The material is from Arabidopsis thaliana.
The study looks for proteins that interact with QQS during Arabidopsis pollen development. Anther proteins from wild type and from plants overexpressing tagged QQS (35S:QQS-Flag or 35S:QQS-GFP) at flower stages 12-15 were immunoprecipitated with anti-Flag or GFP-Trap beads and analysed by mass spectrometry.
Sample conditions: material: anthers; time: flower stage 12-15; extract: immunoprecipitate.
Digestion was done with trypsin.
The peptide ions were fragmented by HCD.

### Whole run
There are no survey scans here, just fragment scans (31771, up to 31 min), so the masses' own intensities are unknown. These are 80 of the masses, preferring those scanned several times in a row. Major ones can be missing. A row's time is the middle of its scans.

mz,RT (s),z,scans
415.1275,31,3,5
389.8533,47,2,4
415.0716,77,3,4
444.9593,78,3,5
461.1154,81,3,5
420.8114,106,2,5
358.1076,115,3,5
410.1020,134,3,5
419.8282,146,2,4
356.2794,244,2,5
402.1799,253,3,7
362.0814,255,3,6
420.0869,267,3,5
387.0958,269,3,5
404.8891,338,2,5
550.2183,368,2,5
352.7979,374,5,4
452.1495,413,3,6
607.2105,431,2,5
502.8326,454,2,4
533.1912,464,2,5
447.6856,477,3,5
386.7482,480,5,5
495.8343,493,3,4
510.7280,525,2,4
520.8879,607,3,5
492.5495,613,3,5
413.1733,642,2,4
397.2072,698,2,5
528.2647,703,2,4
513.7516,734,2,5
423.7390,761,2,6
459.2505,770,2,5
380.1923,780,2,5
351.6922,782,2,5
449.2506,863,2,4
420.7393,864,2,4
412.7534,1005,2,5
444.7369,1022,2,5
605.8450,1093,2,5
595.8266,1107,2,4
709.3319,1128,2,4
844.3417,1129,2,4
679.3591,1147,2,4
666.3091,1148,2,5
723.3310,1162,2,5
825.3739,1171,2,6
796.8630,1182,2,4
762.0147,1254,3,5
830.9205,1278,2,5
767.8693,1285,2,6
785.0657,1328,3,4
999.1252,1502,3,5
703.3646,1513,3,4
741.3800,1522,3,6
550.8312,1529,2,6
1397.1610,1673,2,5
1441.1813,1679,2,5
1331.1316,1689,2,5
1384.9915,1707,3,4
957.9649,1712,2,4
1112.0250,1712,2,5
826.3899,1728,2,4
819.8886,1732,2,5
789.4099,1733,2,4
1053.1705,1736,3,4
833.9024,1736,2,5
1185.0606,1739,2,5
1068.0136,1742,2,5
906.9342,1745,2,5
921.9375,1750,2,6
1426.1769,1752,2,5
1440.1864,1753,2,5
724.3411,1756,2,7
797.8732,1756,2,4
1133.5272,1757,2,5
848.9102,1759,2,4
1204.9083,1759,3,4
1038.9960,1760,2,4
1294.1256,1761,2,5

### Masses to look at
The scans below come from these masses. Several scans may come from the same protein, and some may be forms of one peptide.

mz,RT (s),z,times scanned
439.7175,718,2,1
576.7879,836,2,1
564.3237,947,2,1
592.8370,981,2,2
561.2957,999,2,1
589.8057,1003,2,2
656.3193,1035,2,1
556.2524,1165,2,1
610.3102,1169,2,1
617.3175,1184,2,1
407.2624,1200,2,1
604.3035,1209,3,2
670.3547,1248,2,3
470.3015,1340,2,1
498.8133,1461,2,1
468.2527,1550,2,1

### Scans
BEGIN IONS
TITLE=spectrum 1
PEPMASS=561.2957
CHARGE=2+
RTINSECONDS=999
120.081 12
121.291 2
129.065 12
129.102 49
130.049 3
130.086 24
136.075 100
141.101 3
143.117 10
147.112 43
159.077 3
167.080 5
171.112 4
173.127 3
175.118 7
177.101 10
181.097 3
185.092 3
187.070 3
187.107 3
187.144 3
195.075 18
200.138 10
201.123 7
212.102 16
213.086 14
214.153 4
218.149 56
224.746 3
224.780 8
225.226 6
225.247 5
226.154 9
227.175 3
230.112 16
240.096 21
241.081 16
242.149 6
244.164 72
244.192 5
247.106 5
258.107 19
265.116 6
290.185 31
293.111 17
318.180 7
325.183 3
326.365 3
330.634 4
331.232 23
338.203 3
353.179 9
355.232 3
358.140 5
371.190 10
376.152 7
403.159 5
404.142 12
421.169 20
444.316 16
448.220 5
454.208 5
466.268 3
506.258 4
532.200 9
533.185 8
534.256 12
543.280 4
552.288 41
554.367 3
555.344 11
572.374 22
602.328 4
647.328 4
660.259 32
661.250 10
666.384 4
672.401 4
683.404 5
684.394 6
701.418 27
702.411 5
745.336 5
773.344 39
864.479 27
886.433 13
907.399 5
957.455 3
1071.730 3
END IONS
Rank 1: QEYEQLIAK (confident)
Source protein: Keratin, type I cytoskeletal 9 (KRT9, P35527, Homo sapiens) (or a close relative), a common contaminant
Labelled peaks: 147.112 [y1]; 218.149 [y2]; 331.232 [y3]; 444.316 [y4]; 572.374 [y5]; 701.418 [y6]; 864.479 [y7]; 258.107 [b2]; 421.169 [b3]; 129.102 [y1-H2O]; 130.086 [y1-NH3]; 200.138 [y2-H2O]; 201.123 [y2-NH3]; 555.344 [y5-NH3]; 683.404 [y6-H2O]; 684.394 [y6-NH3]; 240.096 [b2-H2O]; 241.081 [b2-NH3]; 403.159 [b3-H2O]; 404.142 [b3-NH3]; 532.200 [b4-H2O]; 533.185 [b4-NH3]; 660.259 [b5-H2O]; 773.344 [b6-H2O]; 886.433 [b7-H2O]; 957.455 [b8-H2O]; 230.112 [a2]; 552.288 [precursor-H2O^2+]; 214.153 [int(QL-CO)]; 227.175 [int(LI)]; 242.149 [int(QL)]; 265.116 [int(EY-CO)]; 293.111 [int(EY)]; 353.179 [int(EQL-H2O)]; 355.232 [int(QLI)]; 371.190 [int(EQL)]; 534.256 [int(YEQL)]; 136.075 [immonium Y]

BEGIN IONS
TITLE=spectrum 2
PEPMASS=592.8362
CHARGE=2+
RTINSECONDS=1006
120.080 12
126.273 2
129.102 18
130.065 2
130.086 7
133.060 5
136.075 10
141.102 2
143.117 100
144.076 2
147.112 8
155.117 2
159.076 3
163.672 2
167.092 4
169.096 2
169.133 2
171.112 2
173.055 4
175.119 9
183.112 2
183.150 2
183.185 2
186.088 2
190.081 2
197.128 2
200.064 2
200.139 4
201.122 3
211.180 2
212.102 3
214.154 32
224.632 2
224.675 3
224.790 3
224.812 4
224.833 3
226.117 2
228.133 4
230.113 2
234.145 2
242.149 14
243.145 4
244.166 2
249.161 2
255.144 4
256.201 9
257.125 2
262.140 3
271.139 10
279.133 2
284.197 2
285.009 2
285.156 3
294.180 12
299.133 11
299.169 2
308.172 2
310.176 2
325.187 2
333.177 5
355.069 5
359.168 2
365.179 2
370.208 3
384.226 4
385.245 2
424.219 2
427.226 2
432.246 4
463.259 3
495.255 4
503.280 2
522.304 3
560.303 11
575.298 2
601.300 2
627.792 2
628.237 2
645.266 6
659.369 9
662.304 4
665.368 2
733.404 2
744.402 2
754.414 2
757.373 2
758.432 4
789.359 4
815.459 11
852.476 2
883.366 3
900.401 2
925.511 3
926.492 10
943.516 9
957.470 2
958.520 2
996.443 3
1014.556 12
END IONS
Rank 1: (cam)-IAQGVVGAVADK (fairly confident)
Source protein: Inosine-5'-monophosphate dehydrogenase 2 (At1g16350, Q9SA34) (or a close relative)
Labelled peaks: 147.112 [y1]; 262.140 [y2]; 333.177 [y3]; 432.246 [y4]; 503.280 [y5]; 560.303 [y6]; 659.369 [y7]; 758.432 [y8]; 815.459 [y9]; 943.516 [y10]; 1014.556 [y11]; 171.112 [b1]; 242.149 [b2]; 370.208 [b3]; 427.226 [b4]; 129.102 [y1-H2O]; 130.086 [y1-NH3]; 925.511 [y10-H2O]; 926.492 [y10-NH3]; 463.259 [y10-H2O^2+]; 665.368 [b7-NH3]; 143.117 [a1]; 214.154 [a2]; 186.088 [int(QG)]; 228.133 [int(VGA)]; 257.125 [int(AQG)]; 285.156 [int(QGV)]; 299.169 [int(GAVA)]; 384.226 [int(QGVV)]

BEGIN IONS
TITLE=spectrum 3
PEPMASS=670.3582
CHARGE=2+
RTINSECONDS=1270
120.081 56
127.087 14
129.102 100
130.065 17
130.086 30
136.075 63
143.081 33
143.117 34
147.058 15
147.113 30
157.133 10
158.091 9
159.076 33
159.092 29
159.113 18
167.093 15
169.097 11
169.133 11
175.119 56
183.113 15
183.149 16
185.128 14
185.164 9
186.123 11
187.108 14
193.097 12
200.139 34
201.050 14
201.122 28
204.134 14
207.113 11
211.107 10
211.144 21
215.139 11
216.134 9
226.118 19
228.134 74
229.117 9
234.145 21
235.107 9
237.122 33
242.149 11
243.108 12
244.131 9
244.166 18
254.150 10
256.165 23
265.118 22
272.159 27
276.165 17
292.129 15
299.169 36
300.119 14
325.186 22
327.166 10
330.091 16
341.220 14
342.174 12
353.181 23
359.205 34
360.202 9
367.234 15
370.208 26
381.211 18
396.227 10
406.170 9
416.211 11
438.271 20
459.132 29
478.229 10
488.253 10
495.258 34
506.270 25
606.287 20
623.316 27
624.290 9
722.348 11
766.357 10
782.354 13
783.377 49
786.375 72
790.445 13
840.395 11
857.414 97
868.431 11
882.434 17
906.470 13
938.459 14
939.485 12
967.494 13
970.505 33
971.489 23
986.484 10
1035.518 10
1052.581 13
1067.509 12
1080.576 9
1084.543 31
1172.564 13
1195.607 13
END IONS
Rank 1: AALNLAYQNFSK (fairly confident)
Source protein: Leucine--tRNA ligase, cytoplasmic (At1g09620, F4I116)
Labelled peaks: 147.113 [y1]; 234.145 [y2]; 381.211 [y3]; 495.258 [y4]; 623.316 [y5]; 786.375 [y6]; 857.414 [y7]; 970.505 [y8]; 1084.543 [y9]; 143.081 [b2]; 256.165 [b3]; 370.208 [b4]; 129.102 [y1-H2O]; 130.086 [y1-NH3]; 216.134 [y2-H2O]; 478.229 [y4-NH3]; 606.287 [y5-NH3]; 840.395 [y7-NH3]; 1067.509 [y9-NH3]; 353.181 [b4-NH3]; 299.169 [int(ALN)]; 341.220 [int(LNL)]; 406.170 [int(YQN)]; 120.081 [immonium F]; 136.075 [immonium Y]

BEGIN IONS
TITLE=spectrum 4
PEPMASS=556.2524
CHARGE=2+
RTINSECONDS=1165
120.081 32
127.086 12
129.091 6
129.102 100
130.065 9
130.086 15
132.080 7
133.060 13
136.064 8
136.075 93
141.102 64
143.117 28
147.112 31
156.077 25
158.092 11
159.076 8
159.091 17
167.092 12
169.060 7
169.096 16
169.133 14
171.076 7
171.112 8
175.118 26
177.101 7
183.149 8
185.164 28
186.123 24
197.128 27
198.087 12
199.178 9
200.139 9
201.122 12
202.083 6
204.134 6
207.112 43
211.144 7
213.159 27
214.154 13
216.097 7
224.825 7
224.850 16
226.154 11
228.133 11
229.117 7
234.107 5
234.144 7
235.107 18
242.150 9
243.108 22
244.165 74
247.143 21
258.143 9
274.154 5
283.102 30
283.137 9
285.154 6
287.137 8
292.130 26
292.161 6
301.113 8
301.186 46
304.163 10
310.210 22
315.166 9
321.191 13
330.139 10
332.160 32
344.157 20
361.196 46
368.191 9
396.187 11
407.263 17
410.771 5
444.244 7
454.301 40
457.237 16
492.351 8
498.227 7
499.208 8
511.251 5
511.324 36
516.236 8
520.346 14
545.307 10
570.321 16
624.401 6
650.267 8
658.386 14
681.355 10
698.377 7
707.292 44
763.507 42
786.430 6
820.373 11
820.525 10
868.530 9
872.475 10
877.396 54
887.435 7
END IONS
Rank 1: no reliable match

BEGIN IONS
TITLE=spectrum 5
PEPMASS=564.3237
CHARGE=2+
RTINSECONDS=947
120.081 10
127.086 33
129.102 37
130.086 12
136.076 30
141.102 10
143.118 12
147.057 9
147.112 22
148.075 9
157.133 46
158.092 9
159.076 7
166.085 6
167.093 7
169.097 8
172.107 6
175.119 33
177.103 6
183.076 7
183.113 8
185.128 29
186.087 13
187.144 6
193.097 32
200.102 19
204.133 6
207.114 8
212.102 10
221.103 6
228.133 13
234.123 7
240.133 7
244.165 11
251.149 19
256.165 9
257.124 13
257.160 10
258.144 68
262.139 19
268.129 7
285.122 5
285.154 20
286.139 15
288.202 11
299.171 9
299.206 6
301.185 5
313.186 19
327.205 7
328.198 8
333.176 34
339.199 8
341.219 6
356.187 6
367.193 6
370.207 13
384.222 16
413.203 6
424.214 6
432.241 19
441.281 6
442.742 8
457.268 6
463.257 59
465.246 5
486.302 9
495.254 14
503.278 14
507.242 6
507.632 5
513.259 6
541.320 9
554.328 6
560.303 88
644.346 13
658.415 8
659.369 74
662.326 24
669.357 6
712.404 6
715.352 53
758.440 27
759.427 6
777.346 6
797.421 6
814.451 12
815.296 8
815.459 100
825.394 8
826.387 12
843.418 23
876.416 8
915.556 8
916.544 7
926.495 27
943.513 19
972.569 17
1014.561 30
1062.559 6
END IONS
Compared with scan 2, the neutral mass is about 57.02 Da lighter. The peaks in common include that scan's y4, y5, y6, y7, y8, y9, y10 and y11. Shifted by that mass: that scan's b2 to 185.128, b3 to 313.186, b4 to 370.207.
Rank 1: IAQGVVGAVADK (confident)
Source protein: Inosine-5'-monophosphate dehydrogenase 2 (At1g16350, Q9SA34) (or a close relative)
Labelled peaks: 147.112 [y1]; 262.139 [y2]; 333.176 [y3]; 432.241 [y4]; 503.278 [y5]; 560.303 [y6]; 659.369 [y7]; 758.440 [y8]; 815.459 [y9]; 943.513 [y10]; 1014.561 [y11]; 185.128 [b2]; 313.186 [b3]; 370.207 [b4]; 129.102 [y1-H2O]; 130.086 [y1-NH3]; 926.495 [y10-NH3]; 463.257 [y10-H2O^2+]; 157.133 [a2]; 158.092 [int(QG-CO)]; 172.107 [int(AQ-CO)]; 186.087 [int(QG)]; 200.102 [int(AQ)]; 228.133 [int(VGA)]; 256.165 [int(GVV)]; 257.124 [int(AQG)]; 285.154 [int(QGV)]; 286.139 [int(VAD)]; 299.171 [int(GAVA)]; 384.222 [int(QGVV)]

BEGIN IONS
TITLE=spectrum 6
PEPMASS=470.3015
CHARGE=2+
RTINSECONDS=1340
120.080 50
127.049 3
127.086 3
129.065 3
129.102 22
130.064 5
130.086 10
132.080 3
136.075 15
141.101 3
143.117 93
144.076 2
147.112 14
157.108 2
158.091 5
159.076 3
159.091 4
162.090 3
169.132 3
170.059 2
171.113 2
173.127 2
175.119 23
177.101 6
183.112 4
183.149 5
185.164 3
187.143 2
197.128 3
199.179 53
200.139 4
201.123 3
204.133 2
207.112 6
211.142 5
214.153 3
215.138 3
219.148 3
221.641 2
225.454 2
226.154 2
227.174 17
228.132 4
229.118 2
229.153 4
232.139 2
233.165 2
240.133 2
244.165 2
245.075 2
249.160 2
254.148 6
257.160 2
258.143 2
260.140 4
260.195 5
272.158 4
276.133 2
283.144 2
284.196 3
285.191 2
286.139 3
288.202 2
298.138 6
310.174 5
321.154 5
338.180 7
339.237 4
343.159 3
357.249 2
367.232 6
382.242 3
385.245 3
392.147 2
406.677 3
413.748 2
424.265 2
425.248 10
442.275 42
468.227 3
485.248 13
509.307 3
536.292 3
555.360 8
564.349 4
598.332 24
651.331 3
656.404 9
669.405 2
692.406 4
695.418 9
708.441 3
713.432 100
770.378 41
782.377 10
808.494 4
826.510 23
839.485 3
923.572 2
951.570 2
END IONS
Rank 1: ILGTIPLGR (confident)
Source protein: 3-oxoacyl-[acyl-carrier-protein] reductase, chloroplastic (At1g24360, P33207)
Labelled peaks: 175.119 [y1]; 232.139 [y2]; 442.275 [y4]; 221.641 [y4^2+]; 555.360 [y5]; 656.404 [y6]; 713.432 [y7]; 826.510 [y8]; 227.174 [b2]; 284.196 [b3]; 385.245 [b4]; 157.108 [y1-H2O]; 158.091 [y1-NH3]; 424.265 [y4-H2O]; 425.248 [y4-NH3]; 695.418 [y7-H2O]; 808.494 [y8-H2O]; 367.232 [b4-H2O]; 199.179 [a2]; 357.249 [a4]; 254.148 [int(LGT-H2O)]; 272.158 [int(LGT)]

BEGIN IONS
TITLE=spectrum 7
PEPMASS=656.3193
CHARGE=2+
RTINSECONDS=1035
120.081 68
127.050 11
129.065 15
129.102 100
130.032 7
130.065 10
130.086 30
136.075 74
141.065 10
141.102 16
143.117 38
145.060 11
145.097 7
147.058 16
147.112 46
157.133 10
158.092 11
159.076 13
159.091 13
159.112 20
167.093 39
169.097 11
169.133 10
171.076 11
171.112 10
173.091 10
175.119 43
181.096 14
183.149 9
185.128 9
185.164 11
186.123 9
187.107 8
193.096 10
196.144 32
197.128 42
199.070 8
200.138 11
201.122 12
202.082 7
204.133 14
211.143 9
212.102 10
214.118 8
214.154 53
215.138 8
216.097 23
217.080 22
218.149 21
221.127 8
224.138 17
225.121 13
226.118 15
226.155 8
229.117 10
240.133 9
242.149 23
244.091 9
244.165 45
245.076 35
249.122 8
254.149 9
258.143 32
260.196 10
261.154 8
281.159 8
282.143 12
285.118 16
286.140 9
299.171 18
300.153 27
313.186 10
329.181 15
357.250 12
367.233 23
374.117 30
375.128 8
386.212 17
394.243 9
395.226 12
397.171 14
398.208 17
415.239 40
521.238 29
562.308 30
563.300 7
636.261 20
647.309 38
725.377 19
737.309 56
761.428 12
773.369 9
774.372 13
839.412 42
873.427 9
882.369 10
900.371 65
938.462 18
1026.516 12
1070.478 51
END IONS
Rank 1: QLGLYTDC(cam)E(me)AK (fairly confident)
Source protein: Chalcone--flavanone isomerase 1 (CHI1, P41088)
Labelled peaks: 147.112 [y1]; 218.149 [y2]; 521.238 [y4]; 636.261 [y5]; 737.309 [y6]; 900.371 [y7]; 1070.478 [y9]; 242.149 [b2]; 299.171 [b3]; 129.102 [y1-H2O]; 130.086 [y1-NH3]; 200.138 [y2-H2O]; 201.122 [y2-NH3]; 882.369 [y7-H2O]; 224.138 [b2-H2O]; 225.121 [b2-NH3]; 281.159 [b3-H2O]; 282.143 [b3-NH3]; 394.243 [b4-H2O]; 395.226 [b4-NH3]; 774.372 [b7-NH3]; 214.154 [a2]; 647.309 [precursor-H2O^2+]; 136.075 [immonium Y]

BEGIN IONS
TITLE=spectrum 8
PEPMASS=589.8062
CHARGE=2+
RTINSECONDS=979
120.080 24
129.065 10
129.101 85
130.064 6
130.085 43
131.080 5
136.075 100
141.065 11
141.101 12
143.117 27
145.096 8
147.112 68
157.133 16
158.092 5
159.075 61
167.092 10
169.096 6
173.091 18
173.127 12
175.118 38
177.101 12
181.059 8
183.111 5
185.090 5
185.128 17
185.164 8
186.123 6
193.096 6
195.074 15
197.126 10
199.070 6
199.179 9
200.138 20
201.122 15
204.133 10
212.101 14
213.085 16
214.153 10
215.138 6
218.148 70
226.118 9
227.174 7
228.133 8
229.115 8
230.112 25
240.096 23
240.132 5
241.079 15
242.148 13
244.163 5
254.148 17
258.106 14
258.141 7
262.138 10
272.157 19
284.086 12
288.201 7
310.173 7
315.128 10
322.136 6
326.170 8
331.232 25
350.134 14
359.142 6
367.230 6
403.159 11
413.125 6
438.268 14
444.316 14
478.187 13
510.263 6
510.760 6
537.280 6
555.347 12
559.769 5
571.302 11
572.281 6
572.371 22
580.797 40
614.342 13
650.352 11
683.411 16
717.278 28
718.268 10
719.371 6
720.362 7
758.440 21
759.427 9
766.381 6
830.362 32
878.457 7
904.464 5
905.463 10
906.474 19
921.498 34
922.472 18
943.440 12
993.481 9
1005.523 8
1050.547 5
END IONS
Compared with scan 1, the neutral mass is about 57.02 Da heavier. Recurring here: scan 1's b2, y1, y2, y3, y4 and y5. Shifted by that mass: that scan's y6 to 758.440, y7 to 921.498.
Rank 1: QEYE(cam)QLIAK (leaning)
Source protein: Keratin, type I cytoskeletal 9 (KRT9, P35527, Homo sapiens) (or a close relative), a common contaminant, if the peptide is right
Labelled peaks: 147.112 [y1]; 218.148 [y2]; 331.232 [y3]; 444.316 [y4]; 572.371 [y5]; 758.440 [y6]; 921.498 [y7]; 1050.547 [y8]; 258.106 [b2]; 129.101 [y1-H2O]; 130.085 [y1-NH3]; 200.138 [y2-H2O]; 201.122 [y2-NH3]; 555.347 [y5-NH3]; 904.464 [y7-NH3]; 240.096 [b2-H2O]; 241.079 [b2-NH3]; 403.159 [b3-H2O]; 717.278 [b5-H2O]; 718.268 [b5-NH3]; 830.362 [b6-H2O]; 943.440 [b7-H2O]; 230.112 [a2]; 580.797 [precursor-H2O^2+]; 157.133 [int(IA-CO)]; 185.128 [int(IA)]; 199.179 [int(LI-CO)]; 214.153 [int(QL-CO)]; 227.174 [int(LI)]; 242.148 [int(QL)]; 315.128 [int(E(cam)Q)]; 322.136 [int(YE(cam)-CO)]; 350.134 [int(YE(cam))]; 478.187 [int(YE(cam)Q)]; 136.075 [immonium Y]

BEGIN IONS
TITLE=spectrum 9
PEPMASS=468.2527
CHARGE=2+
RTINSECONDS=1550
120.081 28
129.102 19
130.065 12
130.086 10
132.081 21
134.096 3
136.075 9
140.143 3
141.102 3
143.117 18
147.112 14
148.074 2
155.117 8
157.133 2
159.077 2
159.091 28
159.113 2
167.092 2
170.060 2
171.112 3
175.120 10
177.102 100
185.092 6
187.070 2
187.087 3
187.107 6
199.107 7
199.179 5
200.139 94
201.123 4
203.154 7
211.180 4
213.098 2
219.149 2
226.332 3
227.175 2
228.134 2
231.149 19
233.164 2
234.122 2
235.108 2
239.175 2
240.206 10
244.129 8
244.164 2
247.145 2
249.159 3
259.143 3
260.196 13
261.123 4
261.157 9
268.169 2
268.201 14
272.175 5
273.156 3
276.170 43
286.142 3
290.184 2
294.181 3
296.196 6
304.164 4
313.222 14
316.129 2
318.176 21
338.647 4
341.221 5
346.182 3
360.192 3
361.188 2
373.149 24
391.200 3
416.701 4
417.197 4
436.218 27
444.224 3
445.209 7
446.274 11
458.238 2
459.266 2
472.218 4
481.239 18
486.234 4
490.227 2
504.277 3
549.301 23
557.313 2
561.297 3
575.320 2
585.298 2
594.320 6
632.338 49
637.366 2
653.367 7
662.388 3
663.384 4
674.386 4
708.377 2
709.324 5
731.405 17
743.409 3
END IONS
Rank 1: (cam)-FVGEWLK (fairly confident)
Source protein: Peroxisomal acyl-coenzyme A oxidase 1 (ACX1, O65202) (or a close relative)
Labelled peaks: 147.112 [y1]; 260.196 [y2]; 446.274 [y3]; 575.320 [y4]; 632.338 [y5]; 731.405 [y6]; 304.164 [b2]; 361.188 [b3]; 490.227 [b4]; 129.102 [y1-H2O]; 130.086 [y1-NH3]; 472.218 [b4-H2O]; 177.102 [a1]; 276.170 [a2]; 373.149 [int(GEW)]; 486.234 [int(GEWL)]; 120.081 [immonium F]; 159.091 [immonium W]

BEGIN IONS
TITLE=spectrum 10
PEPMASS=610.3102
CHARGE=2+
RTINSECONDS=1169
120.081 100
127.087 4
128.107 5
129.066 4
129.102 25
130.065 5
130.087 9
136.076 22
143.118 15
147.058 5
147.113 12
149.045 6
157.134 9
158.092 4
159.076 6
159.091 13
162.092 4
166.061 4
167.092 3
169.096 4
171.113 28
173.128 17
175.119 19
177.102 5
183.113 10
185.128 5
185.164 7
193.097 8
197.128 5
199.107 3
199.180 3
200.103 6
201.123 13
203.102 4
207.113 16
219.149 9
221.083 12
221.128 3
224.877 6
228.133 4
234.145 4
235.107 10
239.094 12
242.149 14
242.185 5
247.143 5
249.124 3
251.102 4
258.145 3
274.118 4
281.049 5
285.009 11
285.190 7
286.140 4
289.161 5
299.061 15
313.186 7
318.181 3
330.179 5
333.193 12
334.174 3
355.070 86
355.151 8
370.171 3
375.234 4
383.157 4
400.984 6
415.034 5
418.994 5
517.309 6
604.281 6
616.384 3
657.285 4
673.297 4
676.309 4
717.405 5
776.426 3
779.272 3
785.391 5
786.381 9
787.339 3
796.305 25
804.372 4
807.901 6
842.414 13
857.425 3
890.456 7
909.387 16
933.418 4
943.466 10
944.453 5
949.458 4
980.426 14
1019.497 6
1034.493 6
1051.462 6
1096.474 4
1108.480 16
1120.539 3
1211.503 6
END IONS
Rank 1: VTENC(cam)VAIWK (fairly confident)
Source protein: Chalcone--flavanone isomerase 1 (CHI1, P41088)
Labelled peaks: 147.113 [y1]; 333.193 [y2]; 517.309 [y4]; 616.384 [y5]; 776.426 [y6]; 890.456 [y7]; 1019.497 [y8]; 1120.539 [y9]; 201.123 [b2]; 129.102 [y1-H2O]; 130.087 [y1-NH3]; 183.113 [b2-H2O]; 173.128 [a2]; 159.091 [immonium W]

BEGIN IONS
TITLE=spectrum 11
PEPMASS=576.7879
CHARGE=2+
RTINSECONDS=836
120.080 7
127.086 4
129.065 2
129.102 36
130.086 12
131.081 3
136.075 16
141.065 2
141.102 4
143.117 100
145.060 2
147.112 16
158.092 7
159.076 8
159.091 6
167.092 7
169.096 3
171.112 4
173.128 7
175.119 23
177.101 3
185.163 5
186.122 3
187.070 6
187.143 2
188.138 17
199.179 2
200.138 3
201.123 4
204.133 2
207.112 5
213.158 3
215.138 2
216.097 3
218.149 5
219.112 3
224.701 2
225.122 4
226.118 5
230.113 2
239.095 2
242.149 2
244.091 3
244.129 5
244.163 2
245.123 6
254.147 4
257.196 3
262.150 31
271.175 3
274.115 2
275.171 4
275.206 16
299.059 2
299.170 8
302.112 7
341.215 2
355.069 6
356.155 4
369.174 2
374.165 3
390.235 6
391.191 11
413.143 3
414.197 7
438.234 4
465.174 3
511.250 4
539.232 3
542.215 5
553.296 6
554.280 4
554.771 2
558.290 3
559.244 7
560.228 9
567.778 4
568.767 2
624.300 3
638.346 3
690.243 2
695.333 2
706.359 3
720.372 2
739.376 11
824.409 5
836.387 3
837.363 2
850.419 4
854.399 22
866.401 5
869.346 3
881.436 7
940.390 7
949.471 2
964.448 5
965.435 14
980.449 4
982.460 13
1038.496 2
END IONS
Rank 1: (cam)-IQDWYDKK (fairly confident)
Source protein: Keratin, type I cytoskeletal 9 (KRT9, P35527, Homo sapiens) (or a close relative), a common contaminant
Labelled peaks: 147.112 [y1]; 275.206 [y2]; 390.235 [y3]; 553.296 [y4]; 739.376 [y5]; 854.399 [y6]; 982.460 [y7]; 171.112 [b1]; 299.170 [b2]; 414.197 [b3]; 129.102 [y1-H2O]; 130.086 [y1-NH3]; 257.196 [y2-H2O]; 836.387 [y6-H2O]; 964.448 [y7-H2O]; 965.435 [y7-NH3]; 143.117 [a1]; 271.175 [a2]; 567.778 [precursor-H2O^2+]; 216.097 [int(QD-CO)]; 244.091 [int(QD)]; 244.129 [int(DK)]; 274.115 [int(DW-CO)]; 302.112 [int(DW)]; 465.174 [int(DWY)]; 136.075 [immonium Y]; 159.091 [immonium W]

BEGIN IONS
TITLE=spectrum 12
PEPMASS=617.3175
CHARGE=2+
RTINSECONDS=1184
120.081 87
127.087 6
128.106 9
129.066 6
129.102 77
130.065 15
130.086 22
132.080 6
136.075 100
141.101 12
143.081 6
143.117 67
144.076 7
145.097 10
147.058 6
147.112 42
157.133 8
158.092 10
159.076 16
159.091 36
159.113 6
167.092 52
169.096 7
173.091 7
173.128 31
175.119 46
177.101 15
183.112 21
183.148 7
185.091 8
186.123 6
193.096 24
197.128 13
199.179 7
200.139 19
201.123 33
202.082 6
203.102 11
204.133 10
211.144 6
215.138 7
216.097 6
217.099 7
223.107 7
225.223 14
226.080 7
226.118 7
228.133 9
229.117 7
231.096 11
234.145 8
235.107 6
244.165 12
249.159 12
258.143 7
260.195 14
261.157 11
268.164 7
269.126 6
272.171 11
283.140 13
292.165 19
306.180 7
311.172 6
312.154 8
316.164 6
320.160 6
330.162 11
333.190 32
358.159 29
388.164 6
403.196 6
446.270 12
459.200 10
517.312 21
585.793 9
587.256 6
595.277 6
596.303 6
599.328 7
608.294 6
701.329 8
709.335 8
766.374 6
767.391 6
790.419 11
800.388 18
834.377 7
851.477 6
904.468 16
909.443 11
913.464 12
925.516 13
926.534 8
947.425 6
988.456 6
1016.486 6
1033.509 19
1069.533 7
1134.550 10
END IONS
Against scan 10, the neutral mass is about 14.01 Da heavier. Recurring here: that scan's b2, y1, y2 and y4. Shifted by that mass: scan 10's y7 to 904.468, y8 to 1033.509, y9 to 1134.550.
Rank 1: VTENC(pam)VAIWK (leaning)
Source protein: Chalcone--flavanone isomerase 1 (CHI1, P41088), if the peptide is right
Labelled peaks: 147.112 [y1]; 333.190 [y2]; 446.270 [y3]; 517.312 [y4]; 790.419 [y6]; 904.468 [y7]; 1033.509 [y8]; 1134.550 [y9]; 201.123 [b2]; 330.162 [b3]; 129.102 [y1-H2O]; 130.086 [y1-NH3]; 316.164 [y2-NH3]; 1016.486 [y8-NH3]; 183.112 [b2-H2O]; 312.154 [b3-H2O]; 173.128 [a2]; 388.164 [int(NC(pam)V)]; 459.200 [int(NC(pam)VA)]; 159.091 [immonium W]

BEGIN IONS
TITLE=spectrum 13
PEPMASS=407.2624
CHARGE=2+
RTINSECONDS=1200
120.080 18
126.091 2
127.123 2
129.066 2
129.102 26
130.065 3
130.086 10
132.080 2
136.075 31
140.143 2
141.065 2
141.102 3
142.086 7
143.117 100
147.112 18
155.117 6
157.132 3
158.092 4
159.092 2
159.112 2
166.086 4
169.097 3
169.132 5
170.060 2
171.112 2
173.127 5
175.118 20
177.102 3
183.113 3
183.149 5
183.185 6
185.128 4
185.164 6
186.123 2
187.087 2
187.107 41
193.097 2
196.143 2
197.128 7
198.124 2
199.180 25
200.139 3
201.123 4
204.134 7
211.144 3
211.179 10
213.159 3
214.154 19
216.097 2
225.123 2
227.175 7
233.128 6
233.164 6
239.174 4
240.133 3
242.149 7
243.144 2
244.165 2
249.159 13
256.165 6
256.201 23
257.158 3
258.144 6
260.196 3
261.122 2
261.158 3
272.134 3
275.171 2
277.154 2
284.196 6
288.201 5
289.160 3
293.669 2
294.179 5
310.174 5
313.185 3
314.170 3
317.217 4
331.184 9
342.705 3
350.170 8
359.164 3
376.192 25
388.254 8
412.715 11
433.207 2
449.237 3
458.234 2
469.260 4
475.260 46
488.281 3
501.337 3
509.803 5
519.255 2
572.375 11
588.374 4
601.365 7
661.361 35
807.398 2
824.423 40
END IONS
Rank 1: (cam)-AIALALGK (fairly confident)
Source protein: 3-oxoacyl-[acyl-carrier-protein] reductase, chloroplastic (At1g24360, P33207)
Labelled peaks: 147.112 [y1]; 204.134 [y2]; 317.217 [y3]; 388.254 [y4]; 501.337 [y5]; 572.375 [y6]; 129.066 [b1]; 242.149 [b2]; 313.185 [b3]; 129.102 [y1-H2O]; 130.086 [y1-NH3]; 186.123 [y2-H2O]; 187.107 [y2-NH3]; 214.154 [a2]

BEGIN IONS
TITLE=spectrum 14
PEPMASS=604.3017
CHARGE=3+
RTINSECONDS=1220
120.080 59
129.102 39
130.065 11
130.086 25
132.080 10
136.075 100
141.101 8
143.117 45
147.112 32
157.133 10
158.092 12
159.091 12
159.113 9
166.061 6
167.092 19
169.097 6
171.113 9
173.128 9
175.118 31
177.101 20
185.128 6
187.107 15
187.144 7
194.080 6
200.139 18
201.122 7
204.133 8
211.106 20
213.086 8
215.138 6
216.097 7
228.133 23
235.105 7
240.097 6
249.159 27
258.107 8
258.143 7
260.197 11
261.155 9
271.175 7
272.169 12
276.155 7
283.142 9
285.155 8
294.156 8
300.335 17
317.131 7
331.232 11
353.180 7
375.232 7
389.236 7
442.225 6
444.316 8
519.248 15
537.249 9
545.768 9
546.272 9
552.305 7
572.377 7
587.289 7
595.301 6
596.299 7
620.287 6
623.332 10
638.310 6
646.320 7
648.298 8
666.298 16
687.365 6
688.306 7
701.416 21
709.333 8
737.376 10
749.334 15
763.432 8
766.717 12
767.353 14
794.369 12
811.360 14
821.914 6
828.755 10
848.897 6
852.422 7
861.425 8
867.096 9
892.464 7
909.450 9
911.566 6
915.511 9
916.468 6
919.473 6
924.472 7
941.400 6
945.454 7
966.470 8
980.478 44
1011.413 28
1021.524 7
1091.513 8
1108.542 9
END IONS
Rank 1: (cam)-VHGWETEDVEQIAIK (tentative) or VH(cam)GWETEDVEQIAIK (doubtful)
Same sequence; the site is what is uncertain.
Source protein: Adenosine kinase 2 (ADK2, Q9LZG0), if the peptide is right
Labelled peaks under the best match: 147.112 [y1]; 260.197 [y2]; 331.232 [y3]; 444.316 [y4]; 572.377 [y5]; 701.416 [y6]; 915.511 [y8]; 294.156 [b2]; 537.249 [b4]; 666.298 [b5]; 767.353 [b6]; 1011.413 [b8]; 130.086 [y1-NH3]; 519.248 [b4-H2O]; 648.298 [b5-H2O]; 749.334 [b6-H2O]; 129.102 [a1]; 442.225 [int(EQIA)]; 159.091 [immonium W]

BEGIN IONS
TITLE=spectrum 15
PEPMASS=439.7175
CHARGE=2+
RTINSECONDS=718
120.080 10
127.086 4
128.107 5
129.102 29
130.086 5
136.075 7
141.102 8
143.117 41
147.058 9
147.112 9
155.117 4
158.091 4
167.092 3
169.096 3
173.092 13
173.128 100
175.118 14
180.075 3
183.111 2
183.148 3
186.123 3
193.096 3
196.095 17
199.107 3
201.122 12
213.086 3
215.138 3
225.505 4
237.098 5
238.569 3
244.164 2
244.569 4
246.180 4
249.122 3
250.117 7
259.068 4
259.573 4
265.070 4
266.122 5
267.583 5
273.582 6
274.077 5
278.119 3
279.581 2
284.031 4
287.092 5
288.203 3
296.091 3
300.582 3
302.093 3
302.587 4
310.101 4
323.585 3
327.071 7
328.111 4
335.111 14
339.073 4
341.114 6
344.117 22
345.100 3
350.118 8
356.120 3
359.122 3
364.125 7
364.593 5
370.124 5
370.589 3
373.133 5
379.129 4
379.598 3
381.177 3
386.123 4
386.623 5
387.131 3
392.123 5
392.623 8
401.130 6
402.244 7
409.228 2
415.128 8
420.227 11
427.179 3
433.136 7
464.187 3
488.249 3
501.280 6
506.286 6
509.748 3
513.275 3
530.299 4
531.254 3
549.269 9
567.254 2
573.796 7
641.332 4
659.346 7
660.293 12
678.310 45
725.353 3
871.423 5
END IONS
Rank 1: SIEEC(pam)VK (fairly confident)
Source protein: Adenosine kinase 2 (ADK2, Q9LZG0)
Labelled peaks: 147.112 [y1]; 246.180 [y2]; 420.227 [y3]; 549.269 [y4]; 678.310 [y5]; 201.122 [b2]; 129.102 [y1-H2O]; 130.086 [y1-NH3]; 531.254 [y4-H2O]; 660.293 [y5-H2O]; 183.111 [b2-H2O]; 173.128 [a2]; 415.128 [int(EEC(pam)-H2O)]; 433.136 [int(EEC(pam))]

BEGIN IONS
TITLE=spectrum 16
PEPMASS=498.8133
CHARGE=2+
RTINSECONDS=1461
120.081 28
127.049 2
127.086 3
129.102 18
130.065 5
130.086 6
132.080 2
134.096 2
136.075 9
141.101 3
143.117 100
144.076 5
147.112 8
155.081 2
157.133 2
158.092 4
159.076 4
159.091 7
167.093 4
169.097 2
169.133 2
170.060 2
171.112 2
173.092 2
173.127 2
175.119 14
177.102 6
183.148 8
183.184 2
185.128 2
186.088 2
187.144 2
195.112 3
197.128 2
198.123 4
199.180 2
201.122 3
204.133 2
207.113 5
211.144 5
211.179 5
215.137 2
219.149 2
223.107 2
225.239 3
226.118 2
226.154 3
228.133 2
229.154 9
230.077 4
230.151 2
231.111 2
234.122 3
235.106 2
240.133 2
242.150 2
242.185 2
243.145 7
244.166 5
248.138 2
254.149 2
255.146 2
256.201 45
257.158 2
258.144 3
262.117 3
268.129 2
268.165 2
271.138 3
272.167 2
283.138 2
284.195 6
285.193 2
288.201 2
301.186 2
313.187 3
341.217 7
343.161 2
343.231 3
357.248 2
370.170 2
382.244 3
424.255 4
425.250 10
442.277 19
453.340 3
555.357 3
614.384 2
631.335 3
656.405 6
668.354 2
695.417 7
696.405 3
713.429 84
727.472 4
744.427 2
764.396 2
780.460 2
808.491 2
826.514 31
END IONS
Against scan 6, the neutral mass is about 57.02 Da heavier. Recurring here: scan 6's y1, y4, y6, y7 and y8. Shifted by that mass: scan 6's b2 to 284.195, b3 to 341.217.
Rank 1: (cam)-ILGTIPLGR (leaning)
Source protein: 3-oxoacyl-[acyl-carrier-protein] reductase, chloroplastic (At1g24360, P33207), if the peptide is right
Labelled peaks: 175.119 [y1]; 442.277 [y4]; 656.405 [y6]; 713.429 [y7]; 826.514 [y8]; 171.112 [b1]; 284.195 [b2]; 341.217 [b3]; 158.092 [y1-NH3]; 425.250 [y4-NH3]; 695.417 [y7-H2O]; 696.405 [y7-NH3]; 424.255 [b4-H2O]; 143.117 [a1]; 256.201 [a2]; 159.076 [int(GT)]; 183.148 [int(IP-CO)]; 187.144 [int(TI-CO)]; 197.128 [int(TI-H2O)]; 211.144 [int(IP)]; 215.137 [int(TI)]; 268.165 [int(PLG)]

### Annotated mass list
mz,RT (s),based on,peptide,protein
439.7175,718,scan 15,SIEEC(pam)VK,ADK2
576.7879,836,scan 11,(cam)-IQDWYDKK,"KRT9 of Homo sapiens (or a close relative), a contaminant"
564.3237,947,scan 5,IAQGVVGAVADK,At1g16350 (or a close relative)
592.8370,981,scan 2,(cam)-IAQGVVGAVADK,At1g16350 (or a close relative)
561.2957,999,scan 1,QEYEQLIAK,"KRT9 of Homo sapiens (or a close relative), a contaminant"
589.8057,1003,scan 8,QEYE(cam)QLIAK (uncertain),"KRT9 of Homo sapiens (or a close relative), a contaminant, if the peptide is right"
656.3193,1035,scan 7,QLGLYTDC(cam)E(me)AK,CHI1
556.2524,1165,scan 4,unknown,-
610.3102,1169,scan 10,VTENC(cam)VAIWK,CHI1
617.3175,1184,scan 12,VTENC(pam)VAIWK (uncertain),"CHI1, if the peptide is right"
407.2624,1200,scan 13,(cam)-AIALALGK,At1g24360
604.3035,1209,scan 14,(cam)-VHGWETEDVEQIAIK (only a guess),"ADK2, if the peptide is right"
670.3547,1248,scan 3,AALNLAYQNFSK,At1g09620
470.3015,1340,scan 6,ILGTIPLGR,At1g24360
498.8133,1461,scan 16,(cam)-ILGTIPLGR (uncertain),"At1g24360, if the peptide is right"
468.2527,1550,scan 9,(cam)-FVGEWLK,ACX1 (or a close relative)

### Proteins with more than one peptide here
- Scans 1 and 11: 2 peptides of Keratin, type I cytoskeletal 9 (KRT9, P35527, Homo sapiens), a common contaminant. These scans cover residues 185-192 and 328-336 of its 623 residues. Scan 8 may belong here too.
- Scans 6 and 13: 2 peptides of 3-oxoacyl-[acyl-carrier-protein] reductase, chloroplastic (At1g24360, P33207). These scans cover residues 91-98 and 275-283 of its 319 residues. Scan 16 may belong here too.
- Scans 7 and 10: 2 peptides of Chalcone--flavanone isomerase 1 (CHI1, P41088). These scans cover residues 121-141 of its 246 residues. Scan 12 may belong here too.